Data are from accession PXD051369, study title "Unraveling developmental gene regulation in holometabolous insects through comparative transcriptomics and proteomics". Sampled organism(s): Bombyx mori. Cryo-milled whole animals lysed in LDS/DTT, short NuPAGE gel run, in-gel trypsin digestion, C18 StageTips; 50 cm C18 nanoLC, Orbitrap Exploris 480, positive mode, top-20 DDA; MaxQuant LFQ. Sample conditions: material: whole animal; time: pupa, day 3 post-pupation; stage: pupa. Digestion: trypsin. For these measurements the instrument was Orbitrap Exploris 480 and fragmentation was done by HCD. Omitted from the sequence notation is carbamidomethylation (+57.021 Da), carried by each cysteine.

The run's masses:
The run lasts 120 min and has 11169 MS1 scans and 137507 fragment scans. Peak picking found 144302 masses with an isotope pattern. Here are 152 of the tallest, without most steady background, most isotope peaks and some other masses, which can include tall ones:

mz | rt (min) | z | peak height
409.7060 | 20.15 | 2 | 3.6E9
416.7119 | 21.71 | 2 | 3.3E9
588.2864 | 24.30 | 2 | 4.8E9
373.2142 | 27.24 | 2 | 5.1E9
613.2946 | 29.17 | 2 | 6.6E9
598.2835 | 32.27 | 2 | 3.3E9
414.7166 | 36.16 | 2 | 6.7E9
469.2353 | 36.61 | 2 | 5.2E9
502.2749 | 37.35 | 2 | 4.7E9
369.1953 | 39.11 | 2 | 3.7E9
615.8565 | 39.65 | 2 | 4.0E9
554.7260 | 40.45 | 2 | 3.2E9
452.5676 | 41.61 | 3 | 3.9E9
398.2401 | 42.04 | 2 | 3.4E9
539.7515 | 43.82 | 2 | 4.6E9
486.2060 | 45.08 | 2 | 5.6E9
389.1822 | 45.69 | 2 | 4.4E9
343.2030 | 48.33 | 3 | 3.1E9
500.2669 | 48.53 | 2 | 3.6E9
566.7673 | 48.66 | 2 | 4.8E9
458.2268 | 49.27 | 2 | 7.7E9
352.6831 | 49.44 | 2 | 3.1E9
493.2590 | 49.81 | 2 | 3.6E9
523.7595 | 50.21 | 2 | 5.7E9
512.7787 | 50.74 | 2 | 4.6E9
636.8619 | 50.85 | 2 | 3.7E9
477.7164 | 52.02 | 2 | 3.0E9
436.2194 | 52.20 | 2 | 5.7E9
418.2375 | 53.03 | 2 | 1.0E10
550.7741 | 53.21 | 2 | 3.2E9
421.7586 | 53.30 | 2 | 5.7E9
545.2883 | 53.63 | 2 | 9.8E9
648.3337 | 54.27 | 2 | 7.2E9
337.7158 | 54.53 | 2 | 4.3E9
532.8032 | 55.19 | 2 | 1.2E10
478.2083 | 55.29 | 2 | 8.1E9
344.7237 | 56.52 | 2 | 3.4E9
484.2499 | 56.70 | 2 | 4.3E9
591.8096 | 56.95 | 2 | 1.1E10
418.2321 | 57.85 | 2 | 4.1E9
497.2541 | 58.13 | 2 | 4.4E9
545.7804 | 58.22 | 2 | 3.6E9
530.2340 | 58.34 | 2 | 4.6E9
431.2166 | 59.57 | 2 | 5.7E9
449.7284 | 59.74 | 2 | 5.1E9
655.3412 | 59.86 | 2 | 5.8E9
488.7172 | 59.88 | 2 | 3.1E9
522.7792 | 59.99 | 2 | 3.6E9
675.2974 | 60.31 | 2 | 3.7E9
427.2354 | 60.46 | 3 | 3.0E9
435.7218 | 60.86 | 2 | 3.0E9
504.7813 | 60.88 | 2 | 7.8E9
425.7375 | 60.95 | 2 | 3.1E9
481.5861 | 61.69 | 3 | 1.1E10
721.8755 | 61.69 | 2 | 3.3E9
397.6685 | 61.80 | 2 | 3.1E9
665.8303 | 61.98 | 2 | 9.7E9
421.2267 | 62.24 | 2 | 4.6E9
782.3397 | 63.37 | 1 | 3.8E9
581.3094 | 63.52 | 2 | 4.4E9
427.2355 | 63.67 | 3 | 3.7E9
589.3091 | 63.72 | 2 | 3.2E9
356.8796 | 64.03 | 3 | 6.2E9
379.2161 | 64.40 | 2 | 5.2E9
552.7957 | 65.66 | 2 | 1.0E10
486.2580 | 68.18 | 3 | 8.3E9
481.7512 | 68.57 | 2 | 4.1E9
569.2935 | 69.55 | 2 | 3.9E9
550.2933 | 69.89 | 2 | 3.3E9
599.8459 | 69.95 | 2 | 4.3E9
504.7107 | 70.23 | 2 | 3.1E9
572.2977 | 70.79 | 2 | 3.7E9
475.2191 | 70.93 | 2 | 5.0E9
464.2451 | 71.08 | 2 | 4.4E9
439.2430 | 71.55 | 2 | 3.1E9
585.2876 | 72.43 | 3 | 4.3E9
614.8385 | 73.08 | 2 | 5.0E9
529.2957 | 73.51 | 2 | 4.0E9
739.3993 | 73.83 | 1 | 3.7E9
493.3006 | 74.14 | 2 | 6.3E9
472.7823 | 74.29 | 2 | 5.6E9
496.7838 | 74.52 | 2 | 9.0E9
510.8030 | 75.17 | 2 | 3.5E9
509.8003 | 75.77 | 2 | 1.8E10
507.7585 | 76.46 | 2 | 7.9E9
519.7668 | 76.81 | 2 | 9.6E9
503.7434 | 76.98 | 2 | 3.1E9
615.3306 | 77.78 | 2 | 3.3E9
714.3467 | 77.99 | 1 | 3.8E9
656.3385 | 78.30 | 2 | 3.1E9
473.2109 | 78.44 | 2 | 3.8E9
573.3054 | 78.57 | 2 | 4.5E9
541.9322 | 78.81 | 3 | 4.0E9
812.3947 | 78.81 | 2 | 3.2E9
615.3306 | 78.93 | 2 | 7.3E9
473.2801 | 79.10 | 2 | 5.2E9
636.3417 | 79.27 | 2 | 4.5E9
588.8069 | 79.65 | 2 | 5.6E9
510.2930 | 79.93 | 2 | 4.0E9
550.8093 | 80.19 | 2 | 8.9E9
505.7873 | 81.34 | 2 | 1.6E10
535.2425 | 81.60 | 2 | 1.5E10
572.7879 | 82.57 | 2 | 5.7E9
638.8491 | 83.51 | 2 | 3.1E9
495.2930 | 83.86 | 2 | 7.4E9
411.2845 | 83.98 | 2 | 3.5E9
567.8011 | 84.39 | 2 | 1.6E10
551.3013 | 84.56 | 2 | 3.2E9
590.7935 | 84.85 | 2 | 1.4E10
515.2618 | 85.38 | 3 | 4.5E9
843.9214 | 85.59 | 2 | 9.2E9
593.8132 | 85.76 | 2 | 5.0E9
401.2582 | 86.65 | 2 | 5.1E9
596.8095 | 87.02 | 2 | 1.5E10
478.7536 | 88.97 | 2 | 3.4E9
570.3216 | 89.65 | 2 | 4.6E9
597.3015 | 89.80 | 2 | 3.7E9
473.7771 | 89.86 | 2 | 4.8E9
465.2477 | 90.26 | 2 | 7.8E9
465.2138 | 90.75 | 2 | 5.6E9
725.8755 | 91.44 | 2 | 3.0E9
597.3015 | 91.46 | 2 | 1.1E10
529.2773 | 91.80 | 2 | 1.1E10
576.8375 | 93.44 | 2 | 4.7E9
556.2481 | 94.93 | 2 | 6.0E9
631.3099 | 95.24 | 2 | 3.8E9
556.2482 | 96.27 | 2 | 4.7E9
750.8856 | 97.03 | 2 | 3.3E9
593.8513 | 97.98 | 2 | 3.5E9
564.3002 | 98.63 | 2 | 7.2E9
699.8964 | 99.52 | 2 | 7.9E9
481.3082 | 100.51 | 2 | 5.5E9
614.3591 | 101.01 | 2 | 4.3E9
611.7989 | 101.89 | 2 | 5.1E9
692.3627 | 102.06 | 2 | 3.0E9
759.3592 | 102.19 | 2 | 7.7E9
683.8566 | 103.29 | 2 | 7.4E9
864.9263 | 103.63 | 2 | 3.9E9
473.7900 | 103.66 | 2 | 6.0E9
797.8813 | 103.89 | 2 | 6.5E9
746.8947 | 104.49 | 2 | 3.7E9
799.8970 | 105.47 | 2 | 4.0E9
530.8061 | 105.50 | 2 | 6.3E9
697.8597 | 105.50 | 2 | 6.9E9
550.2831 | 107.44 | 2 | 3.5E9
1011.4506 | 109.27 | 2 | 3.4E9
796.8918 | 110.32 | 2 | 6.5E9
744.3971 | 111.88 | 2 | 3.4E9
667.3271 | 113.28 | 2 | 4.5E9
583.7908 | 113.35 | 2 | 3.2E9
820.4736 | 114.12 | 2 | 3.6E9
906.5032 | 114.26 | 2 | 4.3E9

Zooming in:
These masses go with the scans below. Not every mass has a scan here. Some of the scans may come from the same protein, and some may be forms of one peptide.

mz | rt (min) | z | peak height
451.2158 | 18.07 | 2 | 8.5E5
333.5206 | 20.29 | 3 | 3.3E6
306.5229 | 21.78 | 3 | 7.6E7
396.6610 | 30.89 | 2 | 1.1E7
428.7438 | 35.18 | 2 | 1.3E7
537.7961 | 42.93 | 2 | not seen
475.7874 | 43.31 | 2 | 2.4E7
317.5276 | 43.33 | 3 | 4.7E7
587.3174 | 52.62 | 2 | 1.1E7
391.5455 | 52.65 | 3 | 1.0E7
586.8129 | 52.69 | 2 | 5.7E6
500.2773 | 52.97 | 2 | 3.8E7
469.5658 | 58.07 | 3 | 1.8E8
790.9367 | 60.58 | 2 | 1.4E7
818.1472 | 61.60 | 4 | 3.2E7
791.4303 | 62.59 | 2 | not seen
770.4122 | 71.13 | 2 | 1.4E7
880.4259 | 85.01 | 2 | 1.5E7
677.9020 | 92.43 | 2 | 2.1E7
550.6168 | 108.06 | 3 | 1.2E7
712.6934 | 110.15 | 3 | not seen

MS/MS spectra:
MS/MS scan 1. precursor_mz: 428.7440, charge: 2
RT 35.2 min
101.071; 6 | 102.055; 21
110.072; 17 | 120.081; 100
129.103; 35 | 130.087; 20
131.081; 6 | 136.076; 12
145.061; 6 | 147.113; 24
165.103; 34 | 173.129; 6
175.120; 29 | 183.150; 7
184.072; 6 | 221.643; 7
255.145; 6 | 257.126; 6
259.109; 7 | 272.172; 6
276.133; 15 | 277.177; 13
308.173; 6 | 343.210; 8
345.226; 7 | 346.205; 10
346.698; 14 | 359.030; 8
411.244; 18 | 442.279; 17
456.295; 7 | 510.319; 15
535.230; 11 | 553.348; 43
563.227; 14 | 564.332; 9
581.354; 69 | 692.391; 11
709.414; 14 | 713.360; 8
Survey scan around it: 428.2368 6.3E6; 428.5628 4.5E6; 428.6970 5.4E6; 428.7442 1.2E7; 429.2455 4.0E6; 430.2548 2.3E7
Peak identities:
120.081: immonium F
581.354: y5
175.120: y1
411.244: y3
110.072: immonium H
510.319: y4
276.133: b2
709.414: y6
346.698: y6-NH3(2+)
692.391: y6-NH3
564.332: y5-NH3
259.109: b2-NH3
308.173: internal AVH
101.071: immonium Q
Sequence: FQAVHVR
Probability: 99%
Protein: CSD domain-containing protein (A0A8R1WNZ1)

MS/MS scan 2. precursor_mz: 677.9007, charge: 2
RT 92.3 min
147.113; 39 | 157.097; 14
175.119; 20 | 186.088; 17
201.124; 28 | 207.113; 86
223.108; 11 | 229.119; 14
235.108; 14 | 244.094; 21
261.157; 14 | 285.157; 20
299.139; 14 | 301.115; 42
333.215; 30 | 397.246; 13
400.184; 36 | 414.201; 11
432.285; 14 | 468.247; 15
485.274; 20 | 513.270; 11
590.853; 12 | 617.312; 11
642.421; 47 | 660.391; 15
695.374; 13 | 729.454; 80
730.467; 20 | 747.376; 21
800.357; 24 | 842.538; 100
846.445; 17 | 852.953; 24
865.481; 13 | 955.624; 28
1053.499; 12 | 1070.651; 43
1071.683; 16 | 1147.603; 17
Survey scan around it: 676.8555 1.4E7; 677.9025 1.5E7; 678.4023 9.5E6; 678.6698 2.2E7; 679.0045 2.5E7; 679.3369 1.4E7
Peak identities:
842.538: y8
729.454: y7
642.421: y6
1070.651: y10
301.115: internal GQD
147.113: y1
400.184: b4
333.215: y3
201.124: internal IS
955.624: y9
244.094: internal QD
485.274: a5
285.157: b3
186.088: internal GQ
432.285: y4
229.119: internal DI
157.097: b2
397.246: internal SPLV
695.374: b7-H2O
590.853: y11-H2O(2+)
513.270: b5
414.201: internal GQDI
Sequence: VGQDIISPLVSVK
Probability: 99%
Protein: Protein sly1 homolog (A0A8R2AJ49)

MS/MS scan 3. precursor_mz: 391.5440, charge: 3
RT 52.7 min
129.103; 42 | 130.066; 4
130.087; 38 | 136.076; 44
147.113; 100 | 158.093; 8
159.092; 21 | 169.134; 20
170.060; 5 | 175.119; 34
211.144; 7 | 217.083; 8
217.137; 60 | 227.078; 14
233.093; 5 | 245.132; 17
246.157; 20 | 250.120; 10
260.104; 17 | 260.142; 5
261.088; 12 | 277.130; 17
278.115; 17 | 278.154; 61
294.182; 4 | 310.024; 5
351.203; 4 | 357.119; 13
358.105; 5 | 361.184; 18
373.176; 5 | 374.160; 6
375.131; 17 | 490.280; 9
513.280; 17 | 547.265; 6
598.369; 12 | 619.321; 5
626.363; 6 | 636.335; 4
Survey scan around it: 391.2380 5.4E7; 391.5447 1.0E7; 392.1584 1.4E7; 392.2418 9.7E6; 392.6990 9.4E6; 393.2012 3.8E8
Peak identities:
175.119: y1
159.092: immonium W
246.157: y2
361.184: y3
513.280: b4
598.369: a5
158.093: y1-NH3
547.265: y4
626.363: b5
Sequence: LRENLWDAR
Probability: 99%
Protein: Protein sly1 homolog (A0A8R2AJ49)

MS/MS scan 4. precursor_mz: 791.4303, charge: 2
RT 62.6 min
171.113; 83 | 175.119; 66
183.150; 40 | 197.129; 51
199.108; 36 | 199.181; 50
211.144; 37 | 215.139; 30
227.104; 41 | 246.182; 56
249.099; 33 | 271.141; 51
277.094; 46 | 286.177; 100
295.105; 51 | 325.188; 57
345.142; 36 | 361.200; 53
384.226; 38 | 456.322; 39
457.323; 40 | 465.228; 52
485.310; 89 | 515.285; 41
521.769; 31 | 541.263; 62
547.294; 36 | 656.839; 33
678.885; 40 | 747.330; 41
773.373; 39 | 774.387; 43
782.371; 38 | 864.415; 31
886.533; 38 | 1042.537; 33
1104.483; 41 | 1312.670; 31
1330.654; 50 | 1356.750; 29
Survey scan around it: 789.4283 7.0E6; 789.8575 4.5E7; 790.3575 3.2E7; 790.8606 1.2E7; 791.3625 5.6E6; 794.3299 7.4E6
Peak identities:
485.310: y4
171.113: b2
656.839: y12(2+)
1312.670: y12
Sequence: AVVPEN[+0.9840]TNATVPIQK
Probability: 30%
Next best: AVVPENTN[+0.9840]ATVPIQK (20%)
Localization is not certain.
Protein: Protein sly1 homolog (A0A8R2AJ49), if the peptide is right

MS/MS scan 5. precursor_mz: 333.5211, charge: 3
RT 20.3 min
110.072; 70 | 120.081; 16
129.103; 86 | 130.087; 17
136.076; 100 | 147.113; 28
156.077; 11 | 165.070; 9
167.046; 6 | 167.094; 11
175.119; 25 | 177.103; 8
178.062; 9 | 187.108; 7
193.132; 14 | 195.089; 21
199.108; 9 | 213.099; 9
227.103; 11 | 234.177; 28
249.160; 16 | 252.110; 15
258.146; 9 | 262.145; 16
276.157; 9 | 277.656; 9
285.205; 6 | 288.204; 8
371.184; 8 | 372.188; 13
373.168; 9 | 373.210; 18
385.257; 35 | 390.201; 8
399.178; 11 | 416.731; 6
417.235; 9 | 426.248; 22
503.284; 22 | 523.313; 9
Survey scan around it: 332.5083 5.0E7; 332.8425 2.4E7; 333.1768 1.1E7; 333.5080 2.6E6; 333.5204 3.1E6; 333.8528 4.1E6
Peak identities:
129.103: y1-H2O
110.072: immonium H
147.113: y1
195.089: b2
373.210: y3
130.087: y1-NH3
120.081: immonium F
252.110: b3
167.094: a2
399.178: b4
276.157: y2
258.146: y2-H2O
371.184: a4
187.108: y3(2+)
Sequence: GHGFVKPEK
Probability: 90%
Protein: CSD domain-containing protein (A0A8R1WNZ1)

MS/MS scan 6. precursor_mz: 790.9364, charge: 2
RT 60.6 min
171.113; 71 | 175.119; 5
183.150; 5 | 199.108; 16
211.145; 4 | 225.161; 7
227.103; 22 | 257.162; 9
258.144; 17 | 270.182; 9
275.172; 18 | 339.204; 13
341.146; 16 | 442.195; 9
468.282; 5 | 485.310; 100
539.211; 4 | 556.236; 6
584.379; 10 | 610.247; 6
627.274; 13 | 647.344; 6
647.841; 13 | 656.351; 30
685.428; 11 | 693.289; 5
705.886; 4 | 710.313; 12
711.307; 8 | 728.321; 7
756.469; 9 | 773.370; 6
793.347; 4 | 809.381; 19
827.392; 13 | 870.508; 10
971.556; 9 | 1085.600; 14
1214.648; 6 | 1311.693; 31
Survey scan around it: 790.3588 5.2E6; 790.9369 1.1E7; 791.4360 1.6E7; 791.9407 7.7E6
Peak identities:
485.310: y4
171.113: b2
1311.693: y12
656.351: y12(2+)
227.103: internal PE
275.172: y2
258.144: y2-NH3
199.108: internal PE-CO
341.146: internal PEN
1085.600: y10
339.204: internal PIQ
647.841: y12-NH3(2+)
627.274: internal PENTNA
685.428: y6
584.379: y5
870.508: y8
756.469: y7
270.182: b3
442.195: internal PENT
971.556: y9
257.162: y2-H2O
1214.648: y11
556.236: internal PENTN
647.344: y12-H2O(2+)
468.282: y4-NH3
183.150: internal PI-CO
211.145: internal PI
705.886: y13(2+)
Sequence: AVVPENTNATVPIQK
Probability: 99%
Protein: Protein sly1 homolog (A0A8R2AJ49)

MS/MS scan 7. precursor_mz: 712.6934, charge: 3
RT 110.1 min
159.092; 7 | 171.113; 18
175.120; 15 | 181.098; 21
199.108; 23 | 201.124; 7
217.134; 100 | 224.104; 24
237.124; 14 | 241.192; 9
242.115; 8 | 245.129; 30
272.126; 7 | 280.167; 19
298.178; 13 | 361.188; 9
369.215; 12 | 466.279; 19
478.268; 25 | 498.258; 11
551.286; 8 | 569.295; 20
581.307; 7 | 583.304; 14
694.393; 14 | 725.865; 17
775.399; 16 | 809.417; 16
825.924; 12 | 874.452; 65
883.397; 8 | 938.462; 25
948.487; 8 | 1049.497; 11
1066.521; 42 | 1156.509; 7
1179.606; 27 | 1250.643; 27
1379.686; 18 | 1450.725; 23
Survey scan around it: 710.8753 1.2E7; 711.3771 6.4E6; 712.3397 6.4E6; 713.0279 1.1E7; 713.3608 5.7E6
Peak identities:
217.134: internal PF-CO
874.452: y15(2+)
1066.521: y8
245.129: internal PF
1250.643: y10
1179.606: y9
938.462: y7
224.104: b3-H2O
1450.725: y12
199.108: internal PT
181.098: internal PT-H2O
569.295: internal PTVAEA
280.167: internal PTV-H2O
466.279: y3
1379.686: y11
171.113: internal VA
725.865: y12(2+)
809.417: y6
775.399: y13(2+)
175.120: y1
694.393: y5
298.178: internal PTV
825.924: y14(2+)
369.215: internal PTVA
498.258: internal PTVAE
1049.497: y8-NH3
242.115: b3
581.307: y4
201.124: internal TV
272.126: internal AEA
Sequence: GSPFPTVAEAIQEDLDKYR
Probability: 99%
Protein: Protein sly1 homolog (A0A8R2AJ49)

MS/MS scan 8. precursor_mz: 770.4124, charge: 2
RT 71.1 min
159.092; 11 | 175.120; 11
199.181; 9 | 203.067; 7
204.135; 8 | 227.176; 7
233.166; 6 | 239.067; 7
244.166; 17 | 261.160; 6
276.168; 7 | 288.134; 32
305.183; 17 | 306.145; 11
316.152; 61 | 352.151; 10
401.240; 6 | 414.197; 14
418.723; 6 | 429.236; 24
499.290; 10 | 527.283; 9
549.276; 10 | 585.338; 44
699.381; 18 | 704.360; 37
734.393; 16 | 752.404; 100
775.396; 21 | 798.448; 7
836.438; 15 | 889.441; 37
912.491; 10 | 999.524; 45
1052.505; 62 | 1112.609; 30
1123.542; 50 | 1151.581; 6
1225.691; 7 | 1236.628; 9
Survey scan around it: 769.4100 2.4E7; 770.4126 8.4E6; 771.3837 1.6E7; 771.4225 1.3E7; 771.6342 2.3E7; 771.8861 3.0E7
Peak identities: nothing assigned
Sequence: not identified

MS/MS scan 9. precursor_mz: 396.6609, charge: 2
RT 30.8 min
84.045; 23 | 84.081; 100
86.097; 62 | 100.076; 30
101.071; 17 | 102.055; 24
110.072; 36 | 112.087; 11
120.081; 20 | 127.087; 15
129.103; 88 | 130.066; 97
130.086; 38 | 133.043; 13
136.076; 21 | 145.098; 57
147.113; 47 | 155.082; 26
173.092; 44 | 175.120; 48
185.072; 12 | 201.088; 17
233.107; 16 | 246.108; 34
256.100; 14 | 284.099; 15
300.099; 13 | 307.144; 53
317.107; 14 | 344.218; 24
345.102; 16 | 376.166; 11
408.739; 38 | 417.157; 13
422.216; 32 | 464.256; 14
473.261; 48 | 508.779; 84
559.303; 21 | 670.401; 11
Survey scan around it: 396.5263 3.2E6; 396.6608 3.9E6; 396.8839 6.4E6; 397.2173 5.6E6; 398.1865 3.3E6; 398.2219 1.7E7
Peak identities: nothing assigned
Sequence: not identified

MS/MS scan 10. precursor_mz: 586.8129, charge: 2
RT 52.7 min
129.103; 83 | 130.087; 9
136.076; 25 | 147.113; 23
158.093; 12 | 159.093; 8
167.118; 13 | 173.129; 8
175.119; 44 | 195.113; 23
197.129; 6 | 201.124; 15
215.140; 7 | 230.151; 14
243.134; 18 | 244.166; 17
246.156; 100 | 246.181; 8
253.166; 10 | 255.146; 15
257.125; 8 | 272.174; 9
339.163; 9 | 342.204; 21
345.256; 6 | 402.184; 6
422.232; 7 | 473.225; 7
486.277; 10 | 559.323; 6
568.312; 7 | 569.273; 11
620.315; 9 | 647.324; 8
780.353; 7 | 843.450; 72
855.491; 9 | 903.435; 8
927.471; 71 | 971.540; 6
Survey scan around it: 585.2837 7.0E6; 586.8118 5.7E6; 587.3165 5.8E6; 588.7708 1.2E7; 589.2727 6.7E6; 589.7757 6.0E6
Peak identities:
246.156: y2
927.471: b7
175.119: y1
158.093: y1-NH3
253.166: b2-NH3
903.435: y7
159.093: immonium W
Sequence: LRENLWDAR
Probability: 90%
Protein: Protein sly1 homolog (A0A8R2AJ49)

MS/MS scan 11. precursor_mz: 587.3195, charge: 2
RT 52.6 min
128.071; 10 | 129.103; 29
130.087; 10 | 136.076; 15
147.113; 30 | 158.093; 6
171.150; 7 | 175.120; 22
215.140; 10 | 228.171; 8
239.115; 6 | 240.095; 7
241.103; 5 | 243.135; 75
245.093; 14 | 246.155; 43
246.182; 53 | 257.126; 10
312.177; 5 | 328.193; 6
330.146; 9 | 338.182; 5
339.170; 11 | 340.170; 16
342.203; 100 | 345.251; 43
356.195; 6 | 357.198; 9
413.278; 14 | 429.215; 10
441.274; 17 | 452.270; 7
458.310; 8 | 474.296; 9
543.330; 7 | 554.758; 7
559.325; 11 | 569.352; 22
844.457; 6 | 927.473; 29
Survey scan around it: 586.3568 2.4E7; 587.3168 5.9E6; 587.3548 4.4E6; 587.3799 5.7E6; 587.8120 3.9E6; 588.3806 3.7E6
Peak identities:
246.155: y2
175.120: y1
245.093: b2
559.325: y5
158.093: y1-NH3
Sequence: M[+15.9949]PKLEALEAR
Probability: 25%
Next best: LRENLWDAR picked at isotope +1 (15%)
The evidence is split between these peptides.

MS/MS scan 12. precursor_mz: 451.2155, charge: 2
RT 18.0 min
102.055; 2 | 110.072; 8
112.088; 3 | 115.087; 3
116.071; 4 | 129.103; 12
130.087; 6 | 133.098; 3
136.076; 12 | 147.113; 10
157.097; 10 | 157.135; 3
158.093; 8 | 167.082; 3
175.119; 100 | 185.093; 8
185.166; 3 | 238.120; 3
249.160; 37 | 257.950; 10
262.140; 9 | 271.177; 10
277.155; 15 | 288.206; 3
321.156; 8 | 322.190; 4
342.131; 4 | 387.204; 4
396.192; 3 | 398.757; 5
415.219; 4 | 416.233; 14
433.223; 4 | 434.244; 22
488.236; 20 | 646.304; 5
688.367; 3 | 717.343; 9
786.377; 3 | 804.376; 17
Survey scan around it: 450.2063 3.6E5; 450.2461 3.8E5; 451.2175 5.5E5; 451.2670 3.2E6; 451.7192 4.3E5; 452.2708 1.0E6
Peak identities:
488.236: y4
804.376: y8
129.103: y1-H2O
147.113: y1
157.097: a2
717.343: y7
262.140: y2
185.093: b2
130.087: y1-NH3
646.304: y6
342.131: internal PED
238.120: b3-H2O
167.082: b2-H2O
396.192: b5-H2O
102.055: immonium E
Sequence: PSAGTPEDK
Probability: 99%
Protein: Protein sly1 homolog (A0A8R2AJ49)

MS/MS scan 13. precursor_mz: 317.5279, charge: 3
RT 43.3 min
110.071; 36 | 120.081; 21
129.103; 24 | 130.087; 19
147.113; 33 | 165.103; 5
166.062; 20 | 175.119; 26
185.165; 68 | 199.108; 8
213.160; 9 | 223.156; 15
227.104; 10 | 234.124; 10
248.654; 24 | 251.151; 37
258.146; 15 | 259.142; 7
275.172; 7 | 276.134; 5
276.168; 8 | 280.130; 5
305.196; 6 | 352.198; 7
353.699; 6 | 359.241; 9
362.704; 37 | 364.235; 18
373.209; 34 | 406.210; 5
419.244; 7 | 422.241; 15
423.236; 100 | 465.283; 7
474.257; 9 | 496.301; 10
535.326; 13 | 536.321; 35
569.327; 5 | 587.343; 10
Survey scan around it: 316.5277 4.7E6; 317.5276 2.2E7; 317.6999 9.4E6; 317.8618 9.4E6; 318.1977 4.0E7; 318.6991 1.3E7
Peak identities:
362.704: y6(2+)
110.071: immonium H
373.209: y3
147.113: y1
129.103: y1-H2O
130.087: y1-NH3
364.235: b3
258.146: y2-H2O
587.343: y5
474.257: y4
419.244: y7(2+)
352.198: internal HLT
465.283: internal IHLT
353.699: y6-H2O(2+)
569.327: y5-H2O
Sequence: IIHLTPEK
Probability: 99%
Protein: CSD domain-containing protein (A0A8R1WNZ1)

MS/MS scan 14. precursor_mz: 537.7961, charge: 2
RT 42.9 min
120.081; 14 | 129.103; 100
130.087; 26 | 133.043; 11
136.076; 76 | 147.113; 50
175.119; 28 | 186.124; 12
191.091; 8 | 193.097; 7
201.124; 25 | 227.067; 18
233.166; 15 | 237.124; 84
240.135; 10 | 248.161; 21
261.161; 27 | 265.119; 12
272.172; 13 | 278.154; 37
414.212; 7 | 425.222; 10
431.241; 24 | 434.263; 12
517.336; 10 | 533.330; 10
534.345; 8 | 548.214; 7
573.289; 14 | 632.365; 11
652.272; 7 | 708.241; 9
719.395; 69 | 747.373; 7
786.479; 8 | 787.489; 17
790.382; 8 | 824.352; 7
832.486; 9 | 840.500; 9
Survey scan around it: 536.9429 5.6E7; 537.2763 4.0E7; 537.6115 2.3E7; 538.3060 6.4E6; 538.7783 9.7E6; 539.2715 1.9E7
Peak identities: nothing assigned
Sequence: not identified

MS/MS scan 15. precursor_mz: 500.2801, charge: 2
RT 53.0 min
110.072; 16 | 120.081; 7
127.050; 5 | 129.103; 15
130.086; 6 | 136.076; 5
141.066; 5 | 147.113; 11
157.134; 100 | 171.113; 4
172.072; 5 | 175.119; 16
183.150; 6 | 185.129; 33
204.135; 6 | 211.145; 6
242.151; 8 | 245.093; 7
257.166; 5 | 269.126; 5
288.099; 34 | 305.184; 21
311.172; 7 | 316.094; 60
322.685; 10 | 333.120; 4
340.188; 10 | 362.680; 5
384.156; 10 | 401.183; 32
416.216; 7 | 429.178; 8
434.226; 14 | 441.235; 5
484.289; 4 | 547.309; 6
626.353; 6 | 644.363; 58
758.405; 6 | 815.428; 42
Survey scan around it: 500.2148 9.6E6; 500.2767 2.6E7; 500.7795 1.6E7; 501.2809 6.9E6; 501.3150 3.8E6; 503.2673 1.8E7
Peak identities:
157.134: a2
644.363: y6
815.428: y8
185.129: b2
305.184: y3
129.103: y1-H2O
434.226: y4
147.113: y1
340.188: internal PLE
322.685: y6(2+)
242.151: b3
416.216: y4-H2O
204.135: y2
183.150: internal PL-CO
626.353: y6-H2O
547.309: y5
758.405: y7
211.145: internal PL
130.086: y1-NH3
441.235: internal PLET
172.072: internal GN
269.126: internal GNP
171.113: internal LG
Sequence: ALGNPLETGK
Probability: 99%
Protein: CSD domain-containing protein (A0A8R1WNZ1)

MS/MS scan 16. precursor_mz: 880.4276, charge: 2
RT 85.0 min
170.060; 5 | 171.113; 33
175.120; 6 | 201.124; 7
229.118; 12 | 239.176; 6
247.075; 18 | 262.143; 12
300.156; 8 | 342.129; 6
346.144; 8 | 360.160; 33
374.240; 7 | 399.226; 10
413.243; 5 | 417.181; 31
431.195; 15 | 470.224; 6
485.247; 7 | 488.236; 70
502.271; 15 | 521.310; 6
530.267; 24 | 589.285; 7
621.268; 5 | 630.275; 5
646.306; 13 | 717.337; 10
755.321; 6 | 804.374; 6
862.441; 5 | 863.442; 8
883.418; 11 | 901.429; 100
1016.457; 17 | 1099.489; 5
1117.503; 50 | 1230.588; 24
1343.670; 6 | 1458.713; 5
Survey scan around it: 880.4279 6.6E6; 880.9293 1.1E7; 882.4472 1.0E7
Against scan 12, this peptide measures about 858.42 Da heavier. Shared peaks include scan 12's y2, y4, y6, y7 and y8.
Peak identities:
901.429: y9
488.236: y4
1117.503: y11
360.160: internal MDL
171.113: b2
417.181: b4
1230.588: y12
530.267: b5
247.075: internal MD
1016.457: y10
502.271: a5
646.306: y6
229.118: internal DL
262.143: y2
883.418: y9-H2O
717.337: y7
346.144: internal VMD
589.285: y5
201.124: internal DL-CO
470.224: y4-H2O
1343.670: y13
342.129: internal PED
804.374: y8
1458.713: y14
1099.489: y11-H2O
Sequence: AVMDLITDPSAGTPEDK
Probability: 99%
Protein: Protein sly1 homolog (A0A8R2AJ49)

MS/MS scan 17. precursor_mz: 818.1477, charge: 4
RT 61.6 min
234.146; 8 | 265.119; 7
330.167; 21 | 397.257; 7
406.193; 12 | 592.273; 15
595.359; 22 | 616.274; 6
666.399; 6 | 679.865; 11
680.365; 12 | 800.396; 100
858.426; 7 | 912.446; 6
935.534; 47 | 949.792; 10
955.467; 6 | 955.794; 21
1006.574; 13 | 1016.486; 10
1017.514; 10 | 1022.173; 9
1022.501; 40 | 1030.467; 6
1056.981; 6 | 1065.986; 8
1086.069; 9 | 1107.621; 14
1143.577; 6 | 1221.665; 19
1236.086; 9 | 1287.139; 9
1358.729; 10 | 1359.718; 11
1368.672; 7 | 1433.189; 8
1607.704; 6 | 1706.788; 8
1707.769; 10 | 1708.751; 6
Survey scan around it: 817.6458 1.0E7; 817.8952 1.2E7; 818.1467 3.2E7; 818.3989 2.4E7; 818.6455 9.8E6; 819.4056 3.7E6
Peak identities: nothing assigned
Sequence: no confident match

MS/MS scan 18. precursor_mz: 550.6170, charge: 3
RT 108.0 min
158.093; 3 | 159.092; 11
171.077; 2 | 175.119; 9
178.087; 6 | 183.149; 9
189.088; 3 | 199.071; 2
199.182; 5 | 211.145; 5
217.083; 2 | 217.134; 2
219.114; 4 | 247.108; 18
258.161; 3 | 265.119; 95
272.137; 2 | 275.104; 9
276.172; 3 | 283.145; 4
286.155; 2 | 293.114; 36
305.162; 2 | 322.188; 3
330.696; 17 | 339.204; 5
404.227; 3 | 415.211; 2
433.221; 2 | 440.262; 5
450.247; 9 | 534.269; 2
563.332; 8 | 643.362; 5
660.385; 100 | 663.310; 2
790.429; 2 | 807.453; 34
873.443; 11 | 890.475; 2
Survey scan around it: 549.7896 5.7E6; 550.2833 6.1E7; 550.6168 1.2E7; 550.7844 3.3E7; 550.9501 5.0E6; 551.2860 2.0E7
Peak identities: nothing assigned
Sequence: no peptide assigned

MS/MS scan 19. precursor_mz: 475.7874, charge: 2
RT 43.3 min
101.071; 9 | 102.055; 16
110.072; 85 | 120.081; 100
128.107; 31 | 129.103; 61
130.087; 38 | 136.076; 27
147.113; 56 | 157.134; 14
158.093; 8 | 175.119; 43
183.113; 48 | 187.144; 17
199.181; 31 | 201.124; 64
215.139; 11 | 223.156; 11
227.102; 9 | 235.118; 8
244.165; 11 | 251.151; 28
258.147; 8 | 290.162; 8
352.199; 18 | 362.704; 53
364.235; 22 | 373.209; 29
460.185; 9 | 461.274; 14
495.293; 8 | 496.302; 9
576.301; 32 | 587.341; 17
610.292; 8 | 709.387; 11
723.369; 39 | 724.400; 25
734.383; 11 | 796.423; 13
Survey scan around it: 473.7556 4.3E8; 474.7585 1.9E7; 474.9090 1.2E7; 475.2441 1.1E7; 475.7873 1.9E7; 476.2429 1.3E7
The same neutral mass as scan 13, at another charge and at about the same time. Shared peaks include that scan's b3, y1, y3, y5 and y6(2+).
Peak identities:
110.072: immonium H
129.103: y1-H2O
147.113: y1
362.704: y6(2+)
130.087: y1-NH3
199.181: a2
373.209: y3
724.400: y6
364.235: b3
352.199: internal HLT
587.341: y5
102.055: immonium E
258.147: y2-H2O
Sequence: IIHLTPEK
Probability: 95%
Protein: CSD domain-containing protein (A0A8R1WNZ1)

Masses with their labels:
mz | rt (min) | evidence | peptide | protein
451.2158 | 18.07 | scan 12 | PSAGTPEDK | Protein sly1 homolog (A0A8R2AJ49)
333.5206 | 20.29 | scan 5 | GHGFVKPEK | CSD domain-containing protein (A0A8R1WNZ1)
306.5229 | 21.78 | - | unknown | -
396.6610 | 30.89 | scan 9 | unknown | -
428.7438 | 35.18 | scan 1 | FQAVHVR | CSD domain-containing protein (A0A8R1WNZ1)
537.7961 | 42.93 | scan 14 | unknown | -
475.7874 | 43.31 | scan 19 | IIHLTPEK | CSD domain-containing protein (A0A8R1WNZ1)
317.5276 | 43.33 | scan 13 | IIHLTPEK | CSD domain-containing protein (A0A8R1WNZ1)
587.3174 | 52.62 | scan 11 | M[+15.9949]PKLEALEAR (only a guess) | -
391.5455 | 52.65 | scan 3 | LRENLWDAR | Protein sly1 homolog (A0A8R2AJ49)
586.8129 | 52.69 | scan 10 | LRENLWDAR | Protein sly1 homolog (A0A8R2AJ49)
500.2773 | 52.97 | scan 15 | ALGNPLETGK | CSD domain-containing protein (A0A8R1WNZ1)
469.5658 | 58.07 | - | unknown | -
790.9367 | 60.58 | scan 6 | AVVPENTNATVPIQK | Protein sly1 homolog (A0A8R2AJ49)
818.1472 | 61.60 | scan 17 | unknown | -
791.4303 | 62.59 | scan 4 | AVVPEN[+0.9840]TNATVPIQK (only a guess) | Protein sly1 homolog (A0A8R2AJ49), if the peptide is right
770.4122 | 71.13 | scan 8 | unknown | -
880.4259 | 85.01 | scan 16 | AVMDLITDPSAGTPEDK | Protein sly1 homolog (A0A8R2AJ49)
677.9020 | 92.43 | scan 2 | VGQDIISPLVSVK | Protein sly1 homolog (A0A8R2AJ49)
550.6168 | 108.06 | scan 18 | unknown | -
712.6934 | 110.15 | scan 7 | GSPFPTVAEAIQEDLDKYR | Protein sly1 homolog (A0A8R2AJ49)

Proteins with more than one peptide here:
- Scans 1, 5, 13, 15 and 19: 4 peptides of CSD domain-containing protein (A0A8R1WNZ1). These scans cover residues 40-49, 58-66 and 104-118 of its 127 residues.
- Scans 2, 3, 6, 7, 10, 12 and 16: 6 peptides of Protein sly1 homolog (A0A8R2AJ49). These scans cover residues 40-52, 218-226, 281-295, 315-333 and 423-439 of its 630 residues. Scan 4 may belong here too.